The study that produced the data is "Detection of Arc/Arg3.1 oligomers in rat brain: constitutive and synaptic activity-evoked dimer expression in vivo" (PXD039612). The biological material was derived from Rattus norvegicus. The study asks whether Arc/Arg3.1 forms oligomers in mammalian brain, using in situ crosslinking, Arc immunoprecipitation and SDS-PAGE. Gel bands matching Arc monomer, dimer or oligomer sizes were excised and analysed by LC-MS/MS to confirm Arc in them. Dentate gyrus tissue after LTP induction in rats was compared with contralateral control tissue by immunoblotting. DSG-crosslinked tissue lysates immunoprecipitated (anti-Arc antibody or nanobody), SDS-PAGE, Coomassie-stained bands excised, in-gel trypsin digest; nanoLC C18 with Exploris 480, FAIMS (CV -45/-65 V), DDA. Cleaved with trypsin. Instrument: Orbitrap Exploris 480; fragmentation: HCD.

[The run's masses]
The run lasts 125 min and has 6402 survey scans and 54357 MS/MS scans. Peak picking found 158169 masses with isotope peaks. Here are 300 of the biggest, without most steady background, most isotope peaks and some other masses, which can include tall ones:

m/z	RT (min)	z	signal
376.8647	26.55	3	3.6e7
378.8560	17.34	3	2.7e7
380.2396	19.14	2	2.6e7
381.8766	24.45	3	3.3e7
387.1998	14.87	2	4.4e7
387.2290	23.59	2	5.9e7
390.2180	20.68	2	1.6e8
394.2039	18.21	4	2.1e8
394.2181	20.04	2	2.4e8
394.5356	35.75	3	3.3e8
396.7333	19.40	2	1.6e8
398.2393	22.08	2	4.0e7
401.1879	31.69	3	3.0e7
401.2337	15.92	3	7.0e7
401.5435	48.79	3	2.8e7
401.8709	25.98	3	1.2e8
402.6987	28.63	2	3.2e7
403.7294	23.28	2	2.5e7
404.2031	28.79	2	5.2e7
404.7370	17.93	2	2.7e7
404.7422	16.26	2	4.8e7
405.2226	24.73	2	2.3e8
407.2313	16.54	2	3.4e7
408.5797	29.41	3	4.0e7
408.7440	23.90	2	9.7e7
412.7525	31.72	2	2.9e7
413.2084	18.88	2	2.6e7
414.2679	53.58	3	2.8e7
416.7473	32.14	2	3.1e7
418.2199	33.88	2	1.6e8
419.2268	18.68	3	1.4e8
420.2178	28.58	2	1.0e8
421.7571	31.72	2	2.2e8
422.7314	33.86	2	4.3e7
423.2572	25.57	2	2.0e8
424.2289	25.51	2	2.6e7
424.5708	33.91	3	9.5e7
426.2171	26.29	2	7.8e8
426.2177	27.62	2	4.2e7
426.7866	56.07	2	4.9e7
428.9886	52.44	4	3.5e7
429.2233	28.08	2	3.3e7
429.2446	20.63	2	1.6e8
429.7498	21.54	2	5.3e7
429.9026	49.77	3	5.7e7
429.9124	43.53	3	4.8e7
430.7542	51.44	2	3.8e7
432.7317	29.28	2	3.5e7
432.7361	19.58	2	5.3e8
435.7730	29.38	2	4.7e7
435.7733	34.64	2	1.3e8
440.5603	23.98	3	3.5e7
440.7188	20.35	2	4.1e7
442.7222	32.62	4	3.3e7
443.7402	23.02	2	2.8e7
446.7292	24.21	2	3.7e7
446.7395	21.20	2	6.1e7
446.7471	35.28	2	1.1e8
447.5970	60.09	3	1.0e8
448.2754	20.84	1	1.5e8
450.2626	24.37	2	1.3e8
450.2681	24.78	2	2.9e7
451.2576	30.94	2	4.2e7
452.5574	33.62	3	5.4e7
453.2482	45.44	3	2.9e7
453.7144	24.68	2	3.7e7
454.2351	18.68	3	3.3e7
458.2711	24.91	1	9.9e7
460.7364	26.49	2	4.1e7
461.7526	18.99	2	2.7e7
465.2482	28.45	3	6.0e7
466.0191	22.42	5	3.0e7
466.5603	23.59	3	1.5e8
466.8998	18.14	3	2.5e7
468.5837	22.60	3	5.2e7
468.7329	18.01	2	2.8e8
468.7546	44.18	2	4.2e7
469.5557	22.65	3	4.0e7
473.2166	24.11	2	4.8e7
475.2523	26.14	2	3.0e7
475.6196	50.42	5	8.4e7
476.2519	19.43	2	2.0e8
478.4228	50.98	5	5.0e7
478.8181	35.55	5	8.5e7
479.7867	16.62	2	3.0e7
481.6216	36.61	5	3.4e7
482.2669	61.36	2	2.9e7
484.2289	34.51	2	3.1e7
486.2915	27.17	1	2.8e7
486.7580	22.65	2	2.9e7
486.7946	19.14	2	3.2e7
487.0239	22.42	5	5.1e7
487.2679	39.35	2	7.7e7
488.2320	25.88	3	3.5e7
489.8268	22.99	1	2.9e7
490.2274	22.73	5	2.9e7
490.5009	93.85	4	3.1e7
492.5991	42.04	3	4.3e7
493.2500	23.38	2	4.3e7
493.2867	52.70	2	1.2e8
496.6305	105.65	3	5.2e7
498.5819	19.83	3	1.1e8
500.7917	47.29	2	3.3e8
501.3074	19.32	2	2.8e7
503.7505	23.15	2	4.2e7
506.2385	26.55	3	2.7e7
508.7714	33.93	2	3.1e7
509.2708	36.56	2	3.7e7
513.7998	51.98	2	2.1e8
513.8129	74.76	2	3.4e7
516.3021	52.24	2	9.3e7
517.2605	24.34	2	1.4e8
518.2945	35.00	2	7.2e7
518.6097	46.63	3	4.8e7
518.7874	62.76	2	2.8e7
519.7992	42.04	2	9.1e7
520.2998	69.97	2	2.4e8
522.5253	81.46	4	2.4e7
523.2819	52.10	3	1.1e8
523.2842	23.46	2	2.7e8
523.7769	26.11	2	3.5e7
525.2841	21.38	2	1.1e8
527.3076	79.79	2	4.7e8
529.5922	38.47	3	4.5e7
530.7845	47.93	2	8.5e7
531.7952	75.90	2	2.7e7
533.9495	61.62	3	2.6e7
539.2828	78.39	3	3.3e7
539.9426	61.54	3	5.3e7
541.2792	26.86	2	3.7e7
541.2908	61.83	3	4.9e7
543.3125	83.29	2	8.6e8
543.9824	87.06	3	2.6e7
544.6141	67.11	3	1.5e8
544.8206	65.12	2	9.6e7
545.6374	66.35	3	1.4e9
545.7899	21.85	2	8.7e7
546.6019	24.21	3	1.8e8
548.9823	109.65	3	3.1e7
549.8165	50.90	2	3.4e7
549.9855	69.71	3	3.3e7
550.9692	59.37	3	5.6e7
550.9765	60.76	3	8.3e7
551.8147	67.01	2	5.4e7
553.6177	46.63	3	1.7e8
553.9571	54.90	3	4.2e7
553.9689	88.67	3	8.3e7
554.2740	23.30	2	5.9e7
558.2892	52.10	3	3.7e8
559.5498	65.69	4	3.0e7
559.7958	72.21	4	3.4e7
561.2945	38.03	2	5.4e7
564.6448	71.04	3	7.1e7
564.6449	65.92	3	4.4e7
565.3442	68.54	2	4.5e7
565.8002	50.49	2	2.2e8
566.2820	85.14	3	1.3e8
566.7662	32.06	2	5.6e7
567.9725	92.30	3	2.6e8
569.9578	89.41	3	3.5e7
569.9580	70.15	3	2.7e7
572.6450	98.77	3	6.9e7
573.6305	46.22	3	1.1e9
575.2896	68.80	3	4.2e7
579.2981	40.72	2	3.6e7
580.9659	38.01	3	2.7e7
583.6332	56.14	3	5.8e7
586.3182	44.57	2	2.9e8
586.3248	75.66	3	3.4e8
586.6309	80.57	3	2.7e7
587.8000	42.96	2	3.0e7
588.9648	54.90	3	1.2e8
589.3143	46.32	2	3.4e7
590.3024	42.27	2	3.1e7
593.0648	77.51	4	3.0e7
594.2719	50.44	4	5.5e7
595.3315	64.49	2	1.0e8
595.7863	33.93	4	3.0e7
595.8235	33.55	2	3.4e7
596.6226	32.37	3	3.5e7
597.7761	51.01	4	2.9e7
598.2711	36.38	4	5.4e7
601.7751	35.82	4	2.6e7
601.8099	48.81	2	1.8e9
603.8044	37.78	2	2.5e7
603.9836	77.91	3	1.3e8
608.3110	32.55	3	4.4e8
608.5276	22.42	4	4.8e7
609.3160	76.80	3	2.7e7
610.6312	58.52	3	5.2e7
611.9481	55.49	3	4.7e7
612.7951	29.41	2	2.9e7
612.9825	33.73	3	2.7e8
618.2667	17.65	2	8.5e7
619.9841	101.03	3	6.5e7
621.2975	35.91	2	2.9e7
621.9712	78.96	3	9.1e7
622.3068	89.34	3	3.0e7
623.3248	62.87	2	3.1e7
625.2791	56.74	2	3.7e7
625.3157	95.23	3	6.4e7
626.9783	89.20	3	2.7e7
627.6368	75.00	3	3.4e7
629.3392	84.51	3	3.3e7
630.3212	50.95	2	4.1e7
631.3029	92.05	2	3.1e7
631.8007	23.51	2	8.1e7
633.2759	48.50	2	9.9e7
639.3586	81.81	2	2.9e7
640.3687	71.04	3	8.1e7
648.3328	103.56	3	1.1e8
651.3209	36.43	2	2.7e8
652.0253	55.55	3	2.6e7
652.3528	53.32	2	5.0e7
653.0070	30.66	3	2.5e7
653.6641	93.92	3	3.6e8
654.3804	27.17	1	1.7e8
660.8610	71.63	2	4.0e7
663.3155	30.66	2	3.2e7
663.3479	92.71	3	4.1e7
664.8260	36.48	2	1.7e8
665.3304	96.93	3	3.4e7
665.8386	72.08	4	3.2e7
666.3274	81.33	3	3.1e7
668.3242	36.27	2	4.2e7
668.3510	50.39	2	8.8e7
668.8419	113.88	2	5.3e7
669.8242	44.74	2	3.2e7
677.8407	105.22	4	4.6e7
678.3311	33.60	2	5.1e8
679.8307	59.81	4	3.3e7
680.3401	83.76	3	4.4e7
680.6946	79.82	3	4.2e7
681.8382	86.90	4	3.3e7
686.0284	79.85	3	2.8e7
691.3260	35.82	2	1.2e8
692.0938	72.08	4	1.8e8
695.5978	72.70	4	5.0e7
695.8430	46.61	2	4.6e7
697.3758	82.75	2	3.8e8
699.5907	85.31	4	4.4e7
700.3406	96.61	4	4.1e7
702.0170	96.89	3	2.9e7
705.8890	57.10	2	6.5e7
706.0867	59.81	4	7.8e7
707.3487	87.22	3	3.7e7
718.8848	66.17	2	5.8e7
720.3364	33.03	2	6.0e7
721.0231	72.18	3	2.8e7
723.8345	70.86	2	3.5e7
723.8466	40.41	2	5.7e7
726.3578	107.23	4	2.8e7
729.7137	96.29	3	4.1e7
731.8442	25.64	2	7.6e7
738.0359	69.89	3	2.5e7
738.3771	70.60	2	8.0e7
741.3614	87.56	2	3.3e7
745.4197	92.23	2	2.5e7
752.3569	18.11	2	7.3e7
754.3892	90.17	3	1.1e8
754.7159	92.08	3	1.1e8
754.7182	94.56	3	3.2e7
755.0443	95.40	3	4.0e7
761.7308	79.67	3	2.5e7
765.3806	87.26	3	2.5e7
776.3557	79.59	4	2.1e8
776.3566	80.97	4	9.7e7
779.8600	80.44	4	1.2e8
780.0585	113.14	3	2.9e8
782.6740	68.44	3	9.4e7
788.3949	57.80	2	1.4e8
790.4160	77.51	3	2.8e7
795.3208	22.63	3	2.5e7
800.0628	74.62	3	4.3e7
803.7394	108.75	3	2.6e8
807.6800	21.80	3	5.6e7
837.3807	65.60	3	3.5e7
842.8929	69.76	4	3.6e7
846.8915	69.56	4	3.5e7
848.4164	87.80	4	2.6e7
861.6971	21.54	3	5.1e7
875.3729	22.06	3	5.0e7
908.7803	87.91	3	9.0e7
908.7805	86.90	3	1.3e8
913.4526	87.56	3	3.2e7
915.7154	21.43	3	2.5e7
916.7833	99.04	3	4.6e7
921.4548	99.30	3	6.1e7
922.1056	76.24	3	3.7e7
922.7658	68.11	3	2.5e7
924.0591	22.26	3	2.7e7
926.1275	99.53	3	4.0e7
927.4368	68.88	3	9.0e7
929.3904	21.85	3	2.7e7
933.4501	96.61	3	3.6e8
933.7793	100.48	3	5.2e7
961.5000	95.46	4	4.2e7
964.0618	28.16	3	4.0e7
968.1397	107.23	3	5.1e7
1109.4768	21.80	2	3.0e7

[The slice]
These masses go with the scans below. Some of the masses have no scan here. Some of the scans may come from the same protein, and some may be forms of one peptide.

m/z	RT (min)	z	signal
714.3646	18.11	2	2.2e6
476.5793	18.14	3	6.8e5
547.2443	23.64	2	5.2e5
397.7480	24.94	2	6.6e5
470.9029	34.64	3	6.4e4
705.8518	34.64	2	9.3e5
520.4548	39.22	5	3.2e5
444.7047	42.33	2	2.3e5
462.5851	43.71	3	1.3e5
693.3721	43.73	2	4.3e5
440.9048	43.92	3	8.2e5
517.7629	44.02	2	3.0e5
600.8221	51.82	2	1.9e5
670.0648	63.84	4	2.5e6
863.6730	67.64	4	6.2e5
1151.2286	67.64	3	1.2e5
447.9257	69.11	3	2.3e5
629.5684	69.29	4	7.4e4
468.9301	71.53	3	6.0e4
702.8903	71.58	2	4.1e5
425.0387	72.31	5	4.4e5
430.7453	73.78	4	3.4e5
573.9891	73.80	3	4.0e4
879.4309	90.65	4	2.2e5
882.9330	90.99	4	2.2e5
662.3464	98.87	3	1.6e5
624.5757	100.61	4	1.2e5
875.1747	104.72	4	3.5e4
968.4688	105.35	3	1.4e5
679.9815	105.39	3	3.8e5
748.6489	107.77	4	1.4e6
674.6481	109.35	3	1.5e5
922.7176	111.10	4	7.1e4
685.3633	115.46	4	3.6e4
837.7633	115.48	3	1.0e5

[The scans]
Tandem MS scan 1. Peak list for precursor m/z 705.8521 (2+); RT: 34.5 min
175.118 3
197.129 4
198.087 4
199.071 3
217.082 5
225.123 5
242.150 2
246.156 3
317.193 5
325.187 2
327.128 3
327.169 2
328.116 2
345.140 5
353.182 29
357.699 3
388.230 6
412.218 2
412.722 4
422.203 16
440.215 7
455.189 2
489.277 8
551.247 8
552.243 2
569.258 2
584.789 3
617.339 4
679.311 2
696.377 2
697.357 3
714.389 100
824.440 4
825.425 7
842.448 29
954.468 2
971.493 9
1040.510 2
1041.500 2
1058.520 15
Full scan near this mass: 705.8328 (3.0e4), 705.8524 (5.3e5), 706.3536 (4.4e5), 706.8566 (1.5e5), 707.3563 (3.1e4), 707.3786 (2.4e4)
Call: [Gln->pyro-Glu]-QLQSEQPQTAAAR
Estimated probability: 99%
Close rivals: none
Matched peaks: 714.389 [y7]; 353.182 [b3]; 842.448 [y8]; 422.203 [b4-H2O]; 1058.520 [y10]; 971.493 [y9]; 551.247 [b5-H2O]; 489.277 [y5]; 440.215 [b4]; 825.425 [y8-NH3]; 388.230 [y4]; 317.193 [y3]; 217.082 [internal SE]; 225.123 [b2]; 345.140 [internal QSE]; 617.339 [y6]; 197.129 [a2]; 412.722 [y8-H2O²⁺]; 824.440 [y8-H2O]; 246.156 [y2]; 697.357 [y7-NH3]; 199.071 [internal SE-H2O]; 357.699 [y7²⁺]; 175.118 [y1]; 327.128 [internal QSE-H2O]; 584.789 [y11-H2O²⁺]; 325.187 [a3]; 569.258 [b5]; 679.311 [b6-H2O]; 1041.500 [y10-NH3]; 696.377 [y7-H2O]; 242.150 [internal LQ]; 1040.510 [y10-H2O]; 954.468 [y9-NH3]; 412.218 [a4]; 327.169 [internal PQT]

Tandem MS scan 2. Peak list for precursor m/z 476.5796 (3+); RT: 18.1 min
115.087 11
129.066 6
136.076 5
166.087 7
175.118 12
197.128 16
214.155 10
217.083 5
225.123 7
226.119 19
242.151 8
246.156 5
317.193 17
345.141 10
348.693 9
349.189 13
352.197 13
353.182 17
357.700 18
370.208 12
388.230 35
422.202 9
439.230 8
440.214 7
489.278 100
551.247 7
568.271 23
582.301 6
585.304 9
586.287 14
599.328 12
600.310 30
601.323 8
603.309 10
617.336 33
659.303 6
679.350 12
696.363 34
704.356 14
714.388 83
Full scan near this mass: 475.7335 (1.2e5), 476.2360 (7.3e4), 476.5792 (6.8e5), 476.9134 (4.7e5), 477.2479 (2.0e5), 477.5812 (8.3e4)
Against scan 1, this peptide measures about 17.03 Da heavier. The peaks in common include scan 1's y1, y2, y3, y4, y5, y6, y7 and y7²⁺. Shifted by that mass: scan 1's b2 to 242.151, b3 to 370.208, b5 to 586.287.
Call: QLQSEQPQTAAAR
Estimated probability: 99%
Close rivals: none
Matched peaks: 489.278 [y5]; 714.388 [y7]; 388.230 [y4]; 617.336 [y6]; 600.310 [y6-NH3]; 568.271 [b5-H2O]; 226.119 [internal QP]; 357.700 [y7²⁺]; 353.182 [b3-NH3]; 317.193 [y3]; 586.287 [b5]; 352.197 [b3-H2O]; 370.208 [b3]; 599.328 [y6-H2O]; 175.118 [y1]; 214.155 [a2]; 345.141 [internal QSE]; 348.693 [y7-H2O²⁺]; 439.230 [b4-H2O]; 242.151 [b2]; 225.123 [b2-NH3]; 440.214 [b4-NH3]; 246.156 [y2]; 217.083 [internal SE]

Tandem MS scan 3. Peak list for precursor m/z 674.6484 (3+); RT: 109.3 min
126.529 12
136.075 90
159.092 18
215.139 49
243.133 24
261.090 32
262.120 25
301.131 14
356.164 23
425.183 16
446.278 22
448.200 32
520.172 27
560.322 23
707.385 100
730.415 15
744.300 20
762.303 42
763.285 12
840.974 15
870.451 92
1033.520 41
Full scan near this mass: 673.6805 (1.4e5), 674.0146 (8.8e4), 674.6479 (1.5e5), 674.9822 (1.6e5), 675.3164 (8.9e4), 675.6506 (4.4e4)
Call: ELMEGSDLNYYFNWIK
Estimated probability: 90%
Close rivals: none
Matched peaks: 707.385 [y5]; 870.451 [y6]; 136.075 [Imm-Y]; 215.139 [a2]; 762.303 [b7]; 1033.520 [y7]; 261.090 [internal ME]; 448.200 [internal FNW]; 262.120 [internal FN]; 243.133 [b2]; 356.164 [b3-H2O]; 560.322 [y4]; 446.278 [y3]; 744.300 [b7-H2O]; 159.092 [Imm-W]; 425.183 [internal YFN]; 301.131 [internal NW]

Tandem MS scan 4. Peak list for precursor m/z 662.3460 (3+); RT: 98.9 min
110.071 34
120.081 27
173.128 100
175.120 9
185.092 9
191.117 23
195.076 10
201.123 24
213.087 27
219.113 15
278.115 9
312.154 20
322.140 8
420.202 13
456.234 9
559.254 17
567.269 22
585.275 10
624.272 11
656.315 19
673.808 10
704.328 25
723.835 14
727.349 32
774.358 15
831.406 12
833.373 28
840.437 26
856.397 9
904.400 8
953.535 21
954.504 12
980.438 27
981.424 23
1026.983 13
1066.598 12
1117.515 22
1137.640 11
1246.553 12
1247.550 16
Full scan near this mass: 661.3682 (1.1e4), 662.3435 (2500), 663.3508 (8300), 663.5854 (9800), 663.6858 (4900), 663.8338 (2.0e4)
Call: AFVEWSQALLLAAEGSHR
Estimated probability: 99%
Close rivals: none
Matched peaks: 110.071 [Imm-H]; 727.349 [y7]; 120.081 [Imm-F]; 840.437 [y8]; 191.117 [a2]; 567.269 [y5-H2O]; 656.315 [y6]; 219.113 [b2]; 1066.598 [y10]; 1137.640 [y11]; 585.275 [y5]; 175.120 [y1]; 456.234 [y4]

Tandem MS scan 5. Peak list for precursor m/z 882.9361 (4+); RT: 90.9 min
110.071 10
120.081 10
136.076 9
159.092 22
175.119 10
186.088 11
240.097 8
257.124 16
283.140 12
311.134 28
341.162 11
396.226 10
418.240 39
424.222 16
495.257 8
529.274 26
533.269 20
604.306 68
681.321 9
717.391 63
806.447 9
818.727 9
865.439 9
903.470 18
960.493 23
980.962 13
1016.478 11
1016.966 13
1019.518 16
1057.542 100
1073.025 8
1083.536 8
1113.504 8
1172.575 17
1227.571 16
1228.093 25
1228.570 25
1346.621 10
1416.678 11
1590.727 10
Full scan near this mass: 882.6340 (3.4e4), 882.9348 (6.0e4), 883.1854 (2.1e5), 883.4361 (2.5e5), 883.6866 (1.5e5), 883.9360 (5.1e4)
Call: QGAALASVGQLHLAWHEGLDQC[Propionamide]DPGWLADGSVR
Estimated probability: 40%
Close rivals: none
Matched peaks: 1057.542 [y10]; 604.306 [y6]; 717.391 [y7]; 418.240 [y4]; 311.134 [b4-NH3]; 529.274 [y10²⁺]; 1228.093 [b23-NH3²⁺]; 960.493 [y9]; 159.092 [Imm-W]; 533.269 [y5]; 903.470 [y8]; 1172.575 [y11]; 1227.571 [b23-H2O²⁺]; 424.222 [b5-NH3]; 1019.518 [b20-NH3²⁺]; 257.124 [b3]; 186.088 [b2]; 341.162 [internal PGW]; 110.071 [Imm-H]; 175.119 [y1]; 1346.621 [y12]; 495.257 [b6-NH3]; 240.097 [b3-NH3]; 1083.536 [b21-NH3²⁺]

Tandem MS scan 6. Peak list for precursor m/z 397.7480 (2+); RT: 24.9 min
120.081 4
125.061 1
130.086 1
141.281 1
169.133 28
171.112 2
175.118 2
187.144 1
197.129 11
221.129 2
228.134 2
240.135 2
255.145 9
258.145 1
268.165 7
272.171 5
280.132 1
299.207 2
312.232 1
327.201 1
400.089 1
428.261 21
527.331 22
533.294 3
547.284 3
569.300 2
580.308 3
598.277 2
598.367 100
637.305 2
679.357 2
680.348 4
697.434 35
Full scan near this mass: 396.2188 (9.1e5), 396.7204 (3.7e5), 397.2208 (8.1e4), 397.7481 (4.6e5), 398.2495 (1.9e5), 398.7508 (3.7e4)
Call: PVAVGVPR
Estimated probability: 99%
Close rivals: none
Matched peaks: 598.367 [y6]; 697.434 [y7]; 169.133 [a2]; 527.331 [y5]; 428.261 [y4]; 197.129 [b2]; 255.145 [y2-NH3]; 268.165 [b3]; 272.171 [y2]; 228.134 [internal AVG]; 171.112 [internal VA]; 175.118 [y1]; 327.201 [internal VAVG]

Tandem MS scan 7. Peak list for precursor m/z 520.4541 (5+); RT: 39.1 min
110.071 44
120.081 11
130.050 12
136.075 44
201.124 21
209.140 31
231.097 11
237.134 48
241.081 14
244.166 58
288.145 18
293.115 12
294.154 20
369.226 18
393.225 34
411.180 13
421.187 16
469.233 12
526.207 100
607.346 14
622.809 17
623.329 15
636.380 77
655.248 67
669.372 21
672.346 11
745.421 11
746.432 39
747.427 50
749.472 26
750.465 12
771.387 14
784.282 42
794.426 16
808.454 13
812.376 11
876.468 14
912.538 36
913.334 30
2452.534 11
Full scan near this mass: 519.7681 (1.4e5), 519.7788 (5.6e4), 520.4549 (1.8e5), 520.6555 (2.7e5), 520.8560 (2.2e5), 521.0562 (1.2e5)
Call: HVC[Propionamide]DEEEVEGHHTIYIGVHVPK
Estimated probability: 40%
Close rivals: none
Matched peaks: 526.207 [b4]; 636.380 [y6]; 655.248 [b5]; 244.166 [y2]; 237.134 [b2]; 110.071 [Imm-H]; 136.075 [Imm-Y]; 784.282 [b6]; 912.538 [y8]; 393.225 [internal GVHV]; 209.140 [a2]; 913.334 [b7]; 749.472 [y7]; 294.154 [internal GVH]; 411.180 [b3]

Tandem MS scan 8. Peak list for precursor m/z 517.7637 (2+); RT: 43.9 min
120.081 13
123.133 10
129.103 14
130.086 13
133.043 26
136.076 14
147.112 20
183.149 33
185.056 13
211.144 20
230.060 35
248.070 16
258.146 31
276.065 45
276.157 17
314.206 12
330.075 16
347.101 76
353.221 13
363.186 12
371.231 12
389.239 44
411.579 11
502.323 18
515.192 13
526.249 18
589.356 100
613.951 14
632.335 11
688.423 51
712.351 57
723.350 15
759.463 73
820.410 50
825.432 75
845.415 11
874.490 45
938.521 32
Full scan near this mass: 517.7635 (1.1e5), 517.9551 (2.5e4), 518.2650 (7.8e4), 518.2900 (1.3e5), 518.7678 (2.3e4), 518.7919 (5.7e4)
Call: C[Carbamidomethyl]DAVSILEK
Estimated probability: 99%
Close rivals: none
Matched peaks: 589.356 [y5]; 347.101 [b3]; 759.463 [y7]; 688.423 [y6]; 276.065 [b2]; 874.490 [y8]; 389.239 [y3]; 258.146 [y2-H2O]; 133.043 [a1]; 147.112 [y1]; 502.323 [y4]; 276.157 [y2]; 248.070 [a2]; 129.103 [y1-H2O]; 515.192 [b5-H2O]; 130.086 [y1-NH3]; 314.206 [internal SIL]; 371.231 [y3-H2O]

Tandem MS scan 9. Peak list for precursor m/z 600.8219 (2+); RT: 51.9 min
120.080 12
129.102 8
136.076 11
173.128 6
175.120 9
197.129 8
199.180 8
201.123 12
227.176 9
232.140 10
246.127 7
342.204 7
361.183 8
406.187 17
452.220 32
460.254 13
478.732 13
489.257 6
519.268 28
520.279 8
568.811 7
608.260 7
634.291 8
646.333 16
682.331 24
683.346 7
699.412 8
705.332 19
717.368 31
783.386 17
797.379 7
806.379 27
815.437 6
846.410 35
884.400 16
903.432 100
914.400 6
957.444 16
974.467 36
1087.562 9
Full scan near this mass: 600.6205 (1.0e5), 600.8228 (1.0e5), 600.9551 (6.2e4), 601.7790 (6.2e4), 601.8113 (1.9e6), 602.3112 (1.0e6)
Call: ILQEAWVEGR
Estimated probability: 99%
Close rivals: none
Matched peaks: 974.467 [y8]; 846.410 [y7]; 717.368 [y6]; 957.444 [y8-NH3]; 646.333 [y5]; 478.732 [y8-H2O²⁺]; 460.254 [y4]; 232.140 [y2]; 175.120 [y1]; 227.176 [b2]; 1087.562 [y9]; 199.180 [a2]; 361.183 [y3]
Probably co-isolated: LSVPTSEWQR [z=2] - 201.123 [b2]; 489.257 [y3]; 705.332 [y5]; 806.379 [y6]; 903.432 [y7]

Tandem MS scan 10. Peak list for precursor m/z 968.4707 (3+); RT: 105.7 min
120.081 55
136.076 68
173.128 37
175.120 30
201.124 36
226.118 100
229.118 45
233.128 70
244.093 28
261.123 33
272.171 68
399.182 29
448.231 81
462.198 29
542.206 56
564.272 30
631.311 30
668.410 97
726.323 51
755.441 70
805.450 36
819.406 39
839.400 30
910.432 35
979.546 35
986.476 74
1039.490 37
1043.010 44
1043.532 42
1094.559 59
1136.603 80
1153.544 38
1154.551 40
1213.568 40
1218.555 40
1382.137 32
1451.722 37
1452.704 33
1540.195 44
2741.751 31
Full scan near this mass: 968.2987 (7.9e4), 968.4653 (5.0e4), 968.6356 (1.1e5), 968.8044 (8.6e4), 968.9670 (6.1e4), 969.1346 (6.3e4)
Call: QDSIDLFLGNYSVDELDSHSPLSVPR
Estimated probability: 90%
Close rivals: none
Matched peaks: 668.410 [y6]; 986.476 [y18²⁺]; 755.441 [y7]; 272.171 [y2]; 136.076 [Imm-Y]; 1094.559 [y10]; 542.206 [b5-NH3]; 120.081 [Imm-F]; 229.118 [internal ID]; 1043.010 [y19²⁺]; 819.406 [y15²⁺]; 1451.722 [y13]; 173.128 [internal SI-CO]; 201.124 [internal SI]; 979.546 [y9]; 1452.704 [b13]; 175.120 [y1]; 244.093 [b2]

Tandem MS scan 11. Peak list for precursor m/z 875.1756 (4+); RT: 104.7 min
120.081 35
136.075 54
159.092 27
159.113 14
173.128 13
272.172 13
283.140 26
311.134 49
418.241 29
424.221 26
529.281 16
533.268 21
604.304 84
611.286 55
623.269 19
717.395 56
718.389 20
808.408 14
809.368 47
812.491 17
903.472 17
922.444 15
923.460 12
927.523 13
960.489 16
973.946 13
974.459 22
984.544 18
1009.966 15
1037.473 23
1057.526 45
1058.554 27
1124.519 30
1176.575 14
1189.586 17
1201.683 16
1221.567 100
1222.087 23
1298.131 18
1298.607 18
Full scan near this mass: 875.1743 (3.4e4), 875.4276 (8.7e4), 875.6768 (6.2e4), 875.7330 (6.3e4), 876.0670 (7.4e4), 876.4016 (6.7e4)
Call: [Gln->pyro-Glu]-QGAALASVGQLHLAWHEGLDQC[Carbamidomethyl]DPGWLADGSVR
Estimated probability: 90%
Close rivals: none
Matched peaks: 604.304 [y6]; 717.395 [y7]; 311.134 [b4]; 1057.526 [y10]; 418.241 [y4]; 159.092 [Imm-W]; 424.221 [b5]; 283.140 [a4]; 533.268 [y5]; 1298.131 [b25²⁺]; 903.472 [y8]; 960.489 [y9]; 529.281 [y10²⁺]

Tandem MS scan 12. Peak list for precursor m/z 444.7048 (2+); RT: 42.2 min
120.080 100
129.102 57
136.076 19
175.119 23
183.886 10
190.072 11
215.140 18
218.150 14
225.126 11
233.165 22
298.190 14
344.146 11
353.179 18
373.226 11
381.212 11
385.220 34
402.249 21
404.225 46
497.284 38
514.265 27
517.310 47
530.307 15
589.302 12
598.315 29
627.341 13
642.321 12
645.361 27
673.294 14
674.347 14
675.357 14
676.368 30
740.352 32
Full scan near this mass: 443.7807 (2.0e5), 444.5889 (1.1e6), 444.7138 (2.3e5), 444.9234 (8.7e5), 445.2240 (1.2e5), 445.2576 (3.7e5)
Call: unidentified

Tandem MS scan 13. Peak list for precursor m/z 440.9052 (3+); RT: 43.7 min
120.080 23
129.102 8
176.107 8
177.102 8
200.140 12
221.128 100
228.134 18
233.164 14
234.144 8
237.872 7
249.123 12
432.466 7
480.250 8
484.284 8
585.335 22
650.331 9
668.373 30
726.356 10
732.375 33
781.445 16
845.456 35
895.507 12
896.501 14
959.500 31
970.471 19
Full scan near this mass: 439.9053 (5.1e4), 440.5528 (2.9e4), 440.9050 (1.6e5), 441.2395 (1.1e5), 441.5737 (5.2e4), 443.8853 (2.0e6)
Call: TFINLM[Oxidation]THISK
Estimated probability: 99%
Close rivals: none
Matched peaks: 221.128 [a2]; 845.456 [y7]; 732.375 [y6]; 959.500 [y8]; 668.373 [y6-CH4SO]; 120.080 [Imm-F]; 585.335 [y5]; 228.134 [internal IN]; 249.123 [b2]; 200.140 [internal IN-CO]; 484.284 [y4]; 480.250 [y8²⁺]; 234.144 [y2]; 129.102 [y1-H2O]

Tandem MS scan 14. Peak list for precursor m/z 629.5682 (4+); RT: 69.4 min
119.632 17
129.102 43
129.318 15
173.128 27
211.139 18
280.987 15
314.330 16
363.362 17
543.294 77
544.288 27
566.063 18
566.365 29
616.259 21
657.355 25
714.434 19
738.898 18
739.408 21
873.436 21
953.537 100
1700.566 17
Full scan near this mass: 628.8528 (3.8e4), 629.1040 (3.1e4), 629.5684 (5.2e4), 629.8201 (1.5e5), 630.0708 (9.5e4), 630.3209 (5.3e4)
Call: SDVENADESSSSILKPLISPAAER
Estimated probability: 60%
Close rivals: none
Matched peaks: 953.537 [y9]; 543.294 [y5]; 616.259 [b6]

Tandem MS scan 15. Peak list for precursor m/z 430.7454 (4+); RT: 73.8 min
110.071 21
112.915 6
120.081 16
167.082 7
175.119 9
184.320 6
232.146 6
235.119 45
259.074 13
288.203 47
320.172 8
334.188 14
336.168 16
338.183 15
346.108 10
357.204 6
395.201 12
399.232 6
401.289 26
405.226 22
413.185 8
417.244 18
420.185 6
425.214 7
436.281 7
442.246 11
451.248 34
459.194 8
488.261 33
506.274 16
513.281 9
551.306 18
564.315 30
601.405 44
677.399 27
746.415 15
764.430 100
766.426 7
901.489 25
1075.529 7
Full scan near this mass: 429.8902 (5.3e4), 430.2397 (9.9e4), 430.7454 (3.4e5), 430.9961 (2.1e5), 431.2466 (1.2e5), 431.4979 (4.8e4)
Call: PHVATLSLHSLFELR
Estimated probability: 99%
Close rivals: none
Matched peaks: 764.430 [y6]; 288.203 [y2]; 235.119 [b2]; 451.248 [y7²⁺]; 488.261 [b5-H2O]; 564.315 [y4]; 677.399 [y5]; 901.489 [y7]; 405.226 [b4]; 110.071 [Imm-H]; 551.306 [y9²⁺]; 417.244 [y3]; 120.081 [Imm-F]; 506.274 [b5]; 338.183 [internal SLH]; 746.415 [y6-H2O]; 334.188 [b3]; 442.246 [y7-H2O²⁺]; 513.281 [b10-H2O²⁺]; 175.119 [y1]; 320.172 [internal SLH-H2O]; 425.214 [internal SLHS]; 399.232 [y3-H2O]

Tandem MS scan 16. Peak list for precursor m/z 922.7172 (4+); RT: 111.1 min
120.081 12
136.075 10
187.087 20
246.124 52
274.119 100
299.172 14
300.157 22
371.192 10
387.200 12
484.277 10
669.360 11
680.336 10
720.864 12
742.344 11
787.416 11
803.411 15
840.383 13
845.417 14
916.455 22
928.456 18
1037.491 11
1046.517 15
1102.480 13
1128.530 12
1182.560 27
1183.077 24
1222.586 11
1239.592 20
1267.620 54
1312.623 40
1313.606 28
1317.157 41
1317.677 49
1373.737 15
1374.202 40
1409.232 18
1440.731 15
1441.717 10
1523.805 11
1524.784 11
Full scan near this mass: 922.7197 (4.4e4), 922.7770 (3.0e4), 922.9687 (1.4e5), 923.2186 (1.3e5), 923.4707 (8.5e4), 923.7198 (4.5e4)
Call: SWLGQADLALVGLSADHVWLDKPLFDQAESSYR
Estimated probability: 90%
Close rivals: none
Matched peaks: 274.119 [b2]; 1267.620 [y22²⁺]; 246.124 [a2]; 1317.157 [y23²⁺]; 1312.623 [y11]; 1182.560 [y20²⁺]; 300.157 [internal ADL]; 1409.232 [y25²⁺]; 1440.731 [y12]; 845.417 [y22³⁺]; 299.172 [internal LGQ]; 840.383 [y7]; 1102.480 [y9]; 387.200 [b3]; 720.864 [y12²⁺]; 120.081 [Imm-F]; 1037.491 [y17-NH3²⁺]; 371.192 [internal ADLA]; 136.075 [Imm-Y]

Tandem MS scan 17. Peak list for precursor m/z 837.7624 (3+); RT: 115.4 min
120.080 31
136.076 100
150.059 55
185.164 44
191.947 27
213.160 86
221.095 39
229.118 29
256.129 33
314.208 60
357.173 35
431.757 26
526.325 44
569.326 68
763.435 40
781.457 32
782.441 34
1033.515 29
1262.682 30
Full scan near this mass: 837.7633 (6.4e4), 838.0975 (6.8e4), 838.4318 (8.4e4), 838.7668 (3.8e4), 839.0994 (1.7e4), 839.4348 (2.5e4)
Call: not identified

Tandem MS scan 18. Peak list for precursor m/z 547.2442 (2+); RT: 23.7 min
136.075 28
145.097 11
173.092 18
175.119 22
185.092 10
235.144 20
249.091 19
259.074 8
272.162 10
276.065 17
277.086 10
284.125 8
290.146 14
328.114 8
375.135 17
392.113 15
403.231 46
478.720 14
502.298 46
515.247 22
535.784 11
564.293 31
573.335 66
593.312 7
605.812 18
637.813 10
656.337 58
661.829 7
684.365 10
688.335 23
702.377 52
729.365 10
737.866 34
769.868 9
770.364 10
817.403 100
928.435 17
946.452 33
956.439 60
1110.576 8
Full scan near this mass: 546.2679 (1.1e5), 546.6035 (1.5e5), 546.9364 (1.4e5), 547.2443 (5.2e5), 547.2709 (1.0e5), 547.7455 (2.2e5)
Call: M[Oxidation]EDEAVLDR
Estimated probability: 99%
Close rivals: none
Matched peaks: 817.403 [y7]; 573.335 [y5]; 702.377 [y6]; 403.231 [y3]; 502.298 [y4]; 946.452 [y8]; 515.247 [p-CH4SO²⁺]; 175.119 [y1]; 249.091 [a2]; 928.435 [y8-H2O]; 392.113 [b3]; 290.146 [y2]; 684.365 [y6-H2O]; 277.086 [b2]; 328.114 [b3-CH4SO]; 259.074 [b2-H2O]

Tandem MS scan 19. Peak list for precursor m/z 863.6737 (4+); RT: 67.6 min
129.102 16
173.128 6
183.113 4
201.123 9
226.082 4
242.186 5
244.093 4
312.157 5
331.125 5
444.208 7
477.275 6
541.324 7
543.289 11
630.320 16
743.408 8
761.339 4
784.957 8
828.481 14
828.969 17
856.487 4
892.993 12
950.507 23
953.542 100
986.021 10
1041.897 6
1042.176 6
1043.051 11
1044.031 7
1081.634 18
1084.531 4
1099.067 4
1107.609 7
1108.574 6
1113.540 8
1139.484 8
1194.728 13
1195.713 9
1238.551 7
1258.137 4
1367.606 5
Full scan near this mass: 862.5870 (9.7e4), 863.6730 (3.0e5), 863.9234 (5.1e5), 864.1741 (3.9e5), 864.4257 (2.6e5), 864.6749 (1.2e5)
Call: ISENYSDKSDVENADESSSSILKPLISPAAER
Estimated probability: 99%
Close rivals: none
Matched peaks: 953.542 [y9]; 950.507 [y18²⁺]; 1081.634 [y10]; 630.320 [y6]; 828.481 [y16²⁺]; 1194.728 [y11]; 892.993 [y17²⁺]; 1043.051 [y20²⁺]; 543.289 [y5]; 986.021 [y19²⁺]; 201.123 [b2]; 784.957 [y15²⁺]; 1113.540 [y31³⁺]; 1139.484 [b10]; 743.408 [y7]; 1238.551 [b11]; 541.324 [y10²⁺]; 444.208 [b4]; 173.128 [a2]; 477.275 [y9²⁺]; 331.125 [internal SEN]; 1367.606 [b12]; 242.186 [internal LK]; 312.157 [b3-H2O]; 856.487 [y8]; 1258.137 [y24²⁺]; 183.113 [b2-H2O]; 244.093 [internal EN]; 1084.531 [y30³⁺]; 226.082 [internal EN-H2O]; 1099.067 [y21-NH3²⁺]

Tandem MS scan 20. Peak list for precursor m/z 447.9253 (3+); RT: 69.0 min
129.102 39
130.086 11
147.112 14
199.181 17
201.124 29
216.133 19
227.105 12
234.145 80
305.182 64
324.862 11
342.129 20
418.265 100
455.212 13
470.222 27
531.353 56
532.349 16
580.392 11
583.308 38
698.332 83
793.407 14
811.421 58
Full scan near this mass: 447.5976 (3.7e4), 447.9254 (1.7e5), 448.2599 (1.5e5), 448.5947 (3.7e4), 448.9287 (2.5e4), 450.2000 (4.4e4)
Call: unknown

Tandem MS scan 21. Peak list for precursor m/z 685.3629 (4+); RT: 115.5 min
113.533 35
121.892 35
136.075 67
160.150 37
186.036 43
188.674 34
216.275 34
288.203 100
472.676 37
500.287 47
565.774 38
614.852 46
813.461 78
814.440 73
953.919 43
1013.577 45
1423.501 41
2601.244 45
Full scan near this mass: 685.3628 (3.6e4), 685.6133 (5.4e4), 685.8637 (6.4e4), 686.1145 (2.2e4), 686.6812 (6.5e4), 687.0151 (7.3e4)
Call: ALQSDYITYIDDLLTSINAKPDLR
Estimated probability: 60%
Close rivals: none
Matched peaks: 288.203 [y2]; 813.461 [y7]; 136.075 [Imm-Y]; 500.287 [y4]; 1013.577 [y9]

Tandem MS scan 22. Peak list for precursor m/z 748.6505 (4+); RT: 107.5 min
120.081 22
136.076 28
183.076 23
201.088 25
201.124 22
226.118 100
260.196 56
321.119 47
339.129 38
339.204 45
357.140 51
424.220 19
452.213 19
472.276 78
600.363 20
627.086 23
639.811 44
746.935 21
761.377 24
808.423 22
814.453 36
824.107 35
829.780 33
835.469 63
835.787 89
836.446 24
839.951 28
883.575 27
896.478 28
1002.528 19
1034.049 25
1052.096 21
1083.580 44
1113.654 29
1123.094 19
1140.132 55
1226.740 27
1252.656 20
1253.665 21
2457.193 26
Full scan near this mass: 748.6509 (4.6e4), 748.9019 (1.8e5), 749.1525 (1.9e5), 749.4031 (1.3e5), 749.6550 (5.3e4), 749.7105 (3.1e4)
Call: EASSLPQLVEM[Oxidation]IADHQIETGLLKPDLK
Estimated probability: 90%
Close rivals: none
Matched peaks: 226.118 [internal PQ]; 472.276 [y4]; 835.469 [y22³⁺]; 260.196 [y2]; 1140.132 [y20²⁺]; 357.140 [b4-H2O]; 339.204 [internal LPQ]; 1083.580 [y19²⁺]; 1113.654 [y10]; 1226.740 [y11]; 883.575 [y8]; 201.088 [b2]; 1034.049 [y18²⁺]; 183.076 [b2-H2O]; 808.423 [b8-H2O]; 201.124 [internal SL]; 1252.656 [y22²⁺]; 600.363 [y5]

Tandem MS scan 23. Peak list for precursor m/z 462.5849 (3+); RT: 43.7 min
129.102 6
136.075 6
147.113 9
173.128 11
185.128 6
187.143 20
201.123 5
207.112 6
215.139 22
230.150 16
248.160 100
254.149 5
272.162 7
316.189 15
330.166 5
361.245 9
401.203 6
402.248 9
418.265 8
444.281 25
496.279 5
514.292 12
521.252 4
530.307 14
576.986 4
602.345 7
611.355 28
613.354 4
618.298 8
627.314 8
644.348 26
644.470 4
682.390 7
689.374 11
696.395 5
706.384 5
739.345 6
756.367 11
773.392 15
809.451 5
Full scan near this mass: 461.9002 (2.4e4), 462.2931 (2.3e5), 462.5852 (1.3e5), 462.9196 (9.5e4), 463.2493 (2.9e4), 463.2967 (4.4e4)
Call: IASLEVENQNLR
Estimated probability: 99%
Close rivals: none
Matched peaks: 644.348 [y5]; 773.392 [y6]; 530.307 [y4]; 514.292 [b5]; 756.367 [y6-NH3]; 402.248 [y3]; 627.314 [y5-NH3]; 272.162 [b3]; 401.203 [internal ASLE]; 185.128 [b2]; 254.149 [b3-H2O]; 330.166 [internal SLE]; 496.279 [b5-H2O]; 613.354 [b6]

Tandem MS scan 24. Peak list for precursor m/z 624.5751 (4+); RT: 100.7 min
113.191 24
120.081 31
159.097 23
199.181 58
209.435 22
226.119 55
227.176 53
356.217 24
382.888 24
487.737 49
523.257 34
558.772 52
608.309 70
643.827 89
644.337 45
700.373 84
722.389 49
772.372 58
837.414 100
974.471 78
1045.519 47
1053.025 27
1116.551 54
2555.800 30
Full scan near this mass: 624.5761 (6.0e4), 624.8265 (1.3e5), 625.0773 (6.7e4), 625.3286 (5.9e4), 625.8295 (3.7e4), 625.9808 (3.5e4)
Call: LLEVSDDPQVLAVAAHDVGEYVR
Estimated probability: 99%
Close rivals: none
Matched peaks: 837.414 [y7]; 643.827 [y12²⁺]; 700.373 [y13²⁺]; 974.471 [y8]; 608.309 [y11²⁺]; 199.181 [a2]; 772.372 [b7]; 226.119 [internal PQ]; 1116.551 [y10]; 227.176 [b2]; 558.772 [y10²⁺]; 487.737 [y8²⁺]; 722.389 [y6]; 1045.519 [y9]; 523.257 [y9²⁺]; 356.217 [b3]

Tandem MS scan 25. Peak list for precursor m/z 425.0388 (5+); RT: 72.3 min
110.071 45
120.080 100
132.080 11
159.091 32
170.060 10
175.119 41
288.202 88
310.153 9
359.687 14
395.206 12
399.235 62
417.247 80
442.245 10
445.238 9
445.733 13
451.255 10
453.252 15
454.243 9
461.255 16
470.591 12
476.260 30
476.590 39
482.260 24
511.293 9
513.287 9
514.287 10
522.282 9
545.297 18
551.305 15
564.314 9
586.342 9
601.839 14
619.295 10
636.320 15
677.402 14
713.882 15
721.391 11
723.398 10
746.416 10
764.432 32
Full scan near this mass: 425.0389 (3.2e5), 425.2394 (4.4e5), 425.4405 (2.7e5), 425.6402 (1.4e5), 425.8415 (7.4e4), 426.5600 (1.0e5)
Relative to scan 15, this peptide measures about 401.21 Da heavier. The peaks in common include scan 15's y1, y2, y3, y4, y5, y6, y7²⁺ and y9²⁺. Shifted by that mass: scan 15's b2 to 636.320 (b5 here).
Call: WSKPHVATLSLHSLFELR
Estimated probability: 99%
Close rivals: none
Matched peaks: 120.080 [Imm-F]; 288.202 [y2]; 417.247 [y3]; 399.235 [y3-H2O]; 110.071 [Imm-H]; 175.119 [y1]; 159.091 [Imm-W]; 764.432 [y6]; 482.260 [b13³⁺]; 545.297 [b10-H2O²⁺]; 551.305 [y9²⁺]; 453.252 [b12³⁺]; 636.320 [b5]; 713.882 [b13-H2O²⁺]; 601.839 [b11-H2O²⁺]; 677.402 [y5]; 359.687 [b6-NH3²⁺]; 445.733 [b8-NH3²⁺]; 395.206 [b7-NH3²⁺]; 451.255 [y7²⁺]; 442.245 [y7-H2O²⁺]; 619.295 [b5-NH3]; 746.416 [y6-H2O]; 454.243 [b8²⁺]; 310.153 [b5-NH3²⁺]; 445.238 [b8-H2O²⁺]; 564.314 [y4]

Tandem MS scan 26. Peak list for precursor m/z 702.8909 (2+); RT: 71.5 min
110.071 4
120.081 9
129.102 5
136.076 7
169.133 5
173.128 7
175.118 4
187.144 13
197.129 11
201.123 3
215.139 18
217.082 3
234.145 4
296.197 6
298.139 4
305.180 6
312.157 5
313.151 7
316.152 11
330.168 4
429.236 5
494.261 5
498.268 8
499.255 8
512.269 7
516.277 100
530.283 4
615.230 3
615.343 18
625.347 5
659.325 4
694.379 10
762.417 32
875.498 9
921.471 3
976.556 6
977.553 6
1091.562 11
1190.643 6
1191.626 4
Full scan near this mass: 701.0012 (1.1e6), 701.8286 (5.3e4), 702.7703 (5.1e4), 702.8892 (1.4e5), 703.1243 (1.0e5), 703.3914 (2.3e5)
Call: LTVDTIFVPNTGK
Estimated probability: 99%
Close rivals: none
Matched peaks: 516.277 [y5]; 762.417 [y7]; 215.139 [b2]; 615.343 [y6]; 187.144 [a2]; 197.129 [b2-H2O]; 1091.562 [y10]; 316.152 [internal TVD]; 694.379 [p-NH3²⁺]; 120.081 [Imm-F]; 875.498 [y8]; 499.255 [y5-NH3]; 498.268 [y5-H2O]; 313.151 [internal PNT]; 173.128 [internal TV-CO]; 512.269 [b5-H2O]; 1190.643 [y11]; 296.197 [b3-H2O]; 977.553 [y9+i]; 305.180 [y3]; 976.556 [y9]; 129.102 [y1-H2O]; 429.236 [b4]; 625.347 [b6-H2O]; 312.157 [internal DTI-H2O]; 530.283 [b5]; 298.139 [internal TVD-H2O]; 330.168 [internal DTI]; 201.123 [internal TV]; 217.082 [internal DT]

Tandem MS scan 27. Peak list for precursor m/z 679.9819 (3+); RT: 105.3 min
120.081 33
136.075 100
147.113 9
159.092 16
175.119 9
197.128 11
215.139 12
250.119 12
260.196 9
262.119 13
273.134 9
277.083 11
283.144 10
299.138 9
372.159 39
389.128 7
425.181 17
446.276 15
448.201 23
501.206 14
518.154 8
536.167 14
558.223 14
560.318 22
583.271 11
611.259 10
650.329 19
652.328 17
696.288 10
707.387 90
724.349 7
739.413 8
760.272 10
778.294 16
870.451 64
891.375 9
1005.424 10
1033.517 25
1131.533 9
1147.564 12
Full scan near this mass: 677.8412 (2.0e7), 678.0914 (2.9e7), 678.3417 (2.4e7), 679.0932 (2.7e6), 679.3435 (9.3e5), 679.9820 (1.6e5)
Compared with scan 3, the neutral mass is about 16.00 Da heavier. Shared peaks include scan 3's y3, y4, y5, y6 and y7. Moved by the same mass: scan 3's b7 to 778.294.
Call: ELM[Oxidation]EGSDLNYYFNWIK
Estimated probability: 99%
Close rivals: none
Matched peaks: 136.075 [Imm-Y]; 707.387 [y5]; 870.451 [y6]; 372.159 [b3-H2O]; 120.081 [Imm-F]; 1033.517 [y7]; 560.318 [y4]; 425.181 [internal YFN]; 159.092 [Imm-W]; 778.294 [b7]; 446.276 [y3]; 558.223 [b5-H2O]; 501.206 [b4-H2O]; 262.119 [internal FN]; 215.139 [a2]; 1147.564 [y8]; 277.083 [internal M[Oxidation]E]; 760.272 [b7-H2O]; 1005.424 [b9]; 611.259 [internal YFNW]; 260.196 [y2]; 891.375 [b8]; 147.113 [y1]; 389.128 [internal EGSD]

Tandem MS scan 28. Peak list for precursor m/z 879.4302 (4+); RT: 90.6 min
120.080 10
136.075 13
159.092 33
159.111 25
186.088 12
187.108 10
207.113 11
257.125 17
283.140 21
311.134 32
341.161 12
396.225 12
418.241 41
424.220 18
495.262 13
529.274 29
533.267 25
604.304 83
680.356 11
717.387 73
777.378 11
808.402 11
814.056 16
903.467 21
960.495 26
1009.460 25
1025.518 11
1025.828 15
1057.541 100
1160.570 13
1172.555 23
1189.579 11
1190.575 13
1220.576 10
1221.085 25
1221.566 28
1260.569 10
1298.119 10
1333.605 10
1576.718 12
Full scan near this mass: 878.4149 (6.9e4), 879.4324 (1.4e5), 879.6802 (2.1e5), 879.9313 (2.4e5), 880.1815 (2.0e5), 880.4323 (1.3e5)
Against scan 11, the neutral mass is about 17.02 Da heavier. Shared peaks include scan 11's y4, y5, y6, y7, y8, y9, y10 and y10²⁺.
Call: QGAALASVGQLHLAWHEGLDQC[Carbamidomethyl]DPGWLADGSVR
Estimated probability: 90%
Close rivals: none
Matched peaks: 1057.541 [y10]; 604.304 [y6]; 717.387 [y7]; 418.241 [y4]; 159.092 [Imm-W]; 311.134 [b4-NH3]; 529.274 [y10²⁺]; 960.495 [y9]; 1221.085 [b23-H2O²⁺+i]; 533.267 [y5]; 159.111 [internal SV-CO]; 903.467 [y8]; 424.220 [b5-NH3]; 257.125 [b3]; 341.161 [internal PGW]; 186.088 [b2]; 187.108 [internal SV]; 1220.576 [b23-H2O²⁺]

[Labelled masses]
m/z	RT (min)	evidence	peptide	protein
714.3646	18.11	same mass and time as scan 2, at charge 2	QLQSEQPQTAAAR	Atp6v1h
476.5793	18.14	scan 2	QLQSEQPQTAAAR	Atp6v1h
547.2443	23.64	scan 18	M[Oxidation]EDEAVLDR	Slc4a4
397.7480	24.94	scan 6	PVAVGVPR	Khdrbs3
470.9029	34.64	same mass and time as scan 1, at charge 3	[Gln->pyro-Glu]-QLQSEQPQTAAAR	Atp6v1h
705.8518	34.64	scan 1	[Gln->pyro-Glu]-QLQSEQPQTAAAR	Atp6v1h
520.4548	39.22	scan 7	HVC[Propionamide]DEEEVEGHHTIYIGVHVPK (only a guess)	Slc4a4, if the peptide is right
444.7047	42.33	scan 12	unknown	-
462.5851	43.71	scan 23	IASLEVENQNLR	Eef1d (or a close relative)
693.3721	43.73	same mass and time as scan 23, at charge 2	IASLEVENQNLR	Eef1d (or a close relative)
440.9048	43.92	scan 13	TFINLM[Oxidation]THISK	Atp6v1h
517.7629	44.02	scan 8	C[Carbamidomethyl]DAVSILEK	Dync1li2
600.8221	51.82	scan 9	ILQEAWVEGR	Eif2b4
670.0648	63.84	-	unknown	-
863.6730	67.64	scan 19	ISENYSDKSDVENADESSSSILKPLISPAAER	Slc4a4
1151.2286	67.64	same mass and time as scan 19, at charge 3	ISENYSDKSDVENADESSSSILKPLISPAAER	Slc4a4
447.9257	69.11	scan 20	unknown	-
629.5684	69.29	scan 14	SDVENADESSSSILKPLISPAAER (uncertain)	Slc4a4, if the peptide is right
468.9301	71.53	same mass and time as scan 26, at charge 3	LTVDTIFVPNTGK	Vdac3
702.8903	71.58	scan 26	LTVDTIFVPNTGK	Vdac3
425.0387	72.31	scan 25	WSKPHVATLSLHSLFELR	Slc4a4
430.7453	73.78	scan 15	PHVATLSLHSLFELR	Slc4a4
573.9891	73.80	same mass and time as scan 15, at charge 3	PHVATLSLHSLFELR	Slc4a4
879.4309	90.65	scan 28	QGAALASVGQLHLAWHEGLDQC[Carbamidomethyl]DPGWLADGSVR	Ncan
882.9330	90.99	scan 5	QGAALASVGQLHLAWHEGLDQC[Propionamide]DPGWLADGSVR (only a guess)	Ncan, if the peptide is right
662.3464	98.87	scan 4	AFVEWSQALLLAAEGSHR	Eef1d (or a close relative)
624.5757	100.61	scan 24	LLEVSDDPQVLAVAAHDVGEYVR	Atp6v1h
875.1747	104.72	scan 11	[Gln->pyro-Glu]-QGAALASVGQLHLAWHEGLDQC[Carbamidomethyl]DPGWLADGSVR	Ncan
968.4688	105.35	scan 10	QDSIDLFLGNYSVDELDSHSPLSVPR	Sacm1l
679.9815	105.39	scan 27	ELM[Oxidation]EGSDLNYYFNWIK	Atp6v1h
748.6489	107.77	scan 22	EASSLPQLVEM[Oxidation]IADHQIETGLLKPDLK	Slc4a4
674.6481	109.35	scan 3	ELMEGSDLNYYFNWIK	Atp6v1h
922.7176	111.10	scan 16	SWLGQADLALVGLSADHVWLDKPLFDQAESSYR	Eef1d (or a close relative)
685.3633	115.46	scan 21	ALQSDYITYIDDLLTSINAKPDLR (uncertain)	Fmo1, if the peptide is right
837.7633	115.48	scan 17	unknown	-

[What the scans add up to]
- Scans 1, 2, 3, 13, 24 and 27: 4 peptides of V-type proton ATPase subunit H (Atp6v1h, A0A0G2K9J2). These scans cover residues 76-86, 154-169, 397-419 and 470-482 of its 483 residues.
- Scans 4, 16 and 23: 3 peptides of Isoform 2 of Elongation factor 1-delta (Eef1d, Q68FR9-2). These scans cover residues 96-128, 178-195 and 453-464 of its 650 residues. Each could also come from a close relative.
- Scans 15, 18, 19, 22 and 25: 5 peptides of Electrogenic sodium bicarbonate cotransporter 1 (Slc4a4, Q9JI66). These scans cover residues 1-9, 60-91, 145-162 and 175-201 of its 1079 residues. Scans 7 and 14 may belong here too.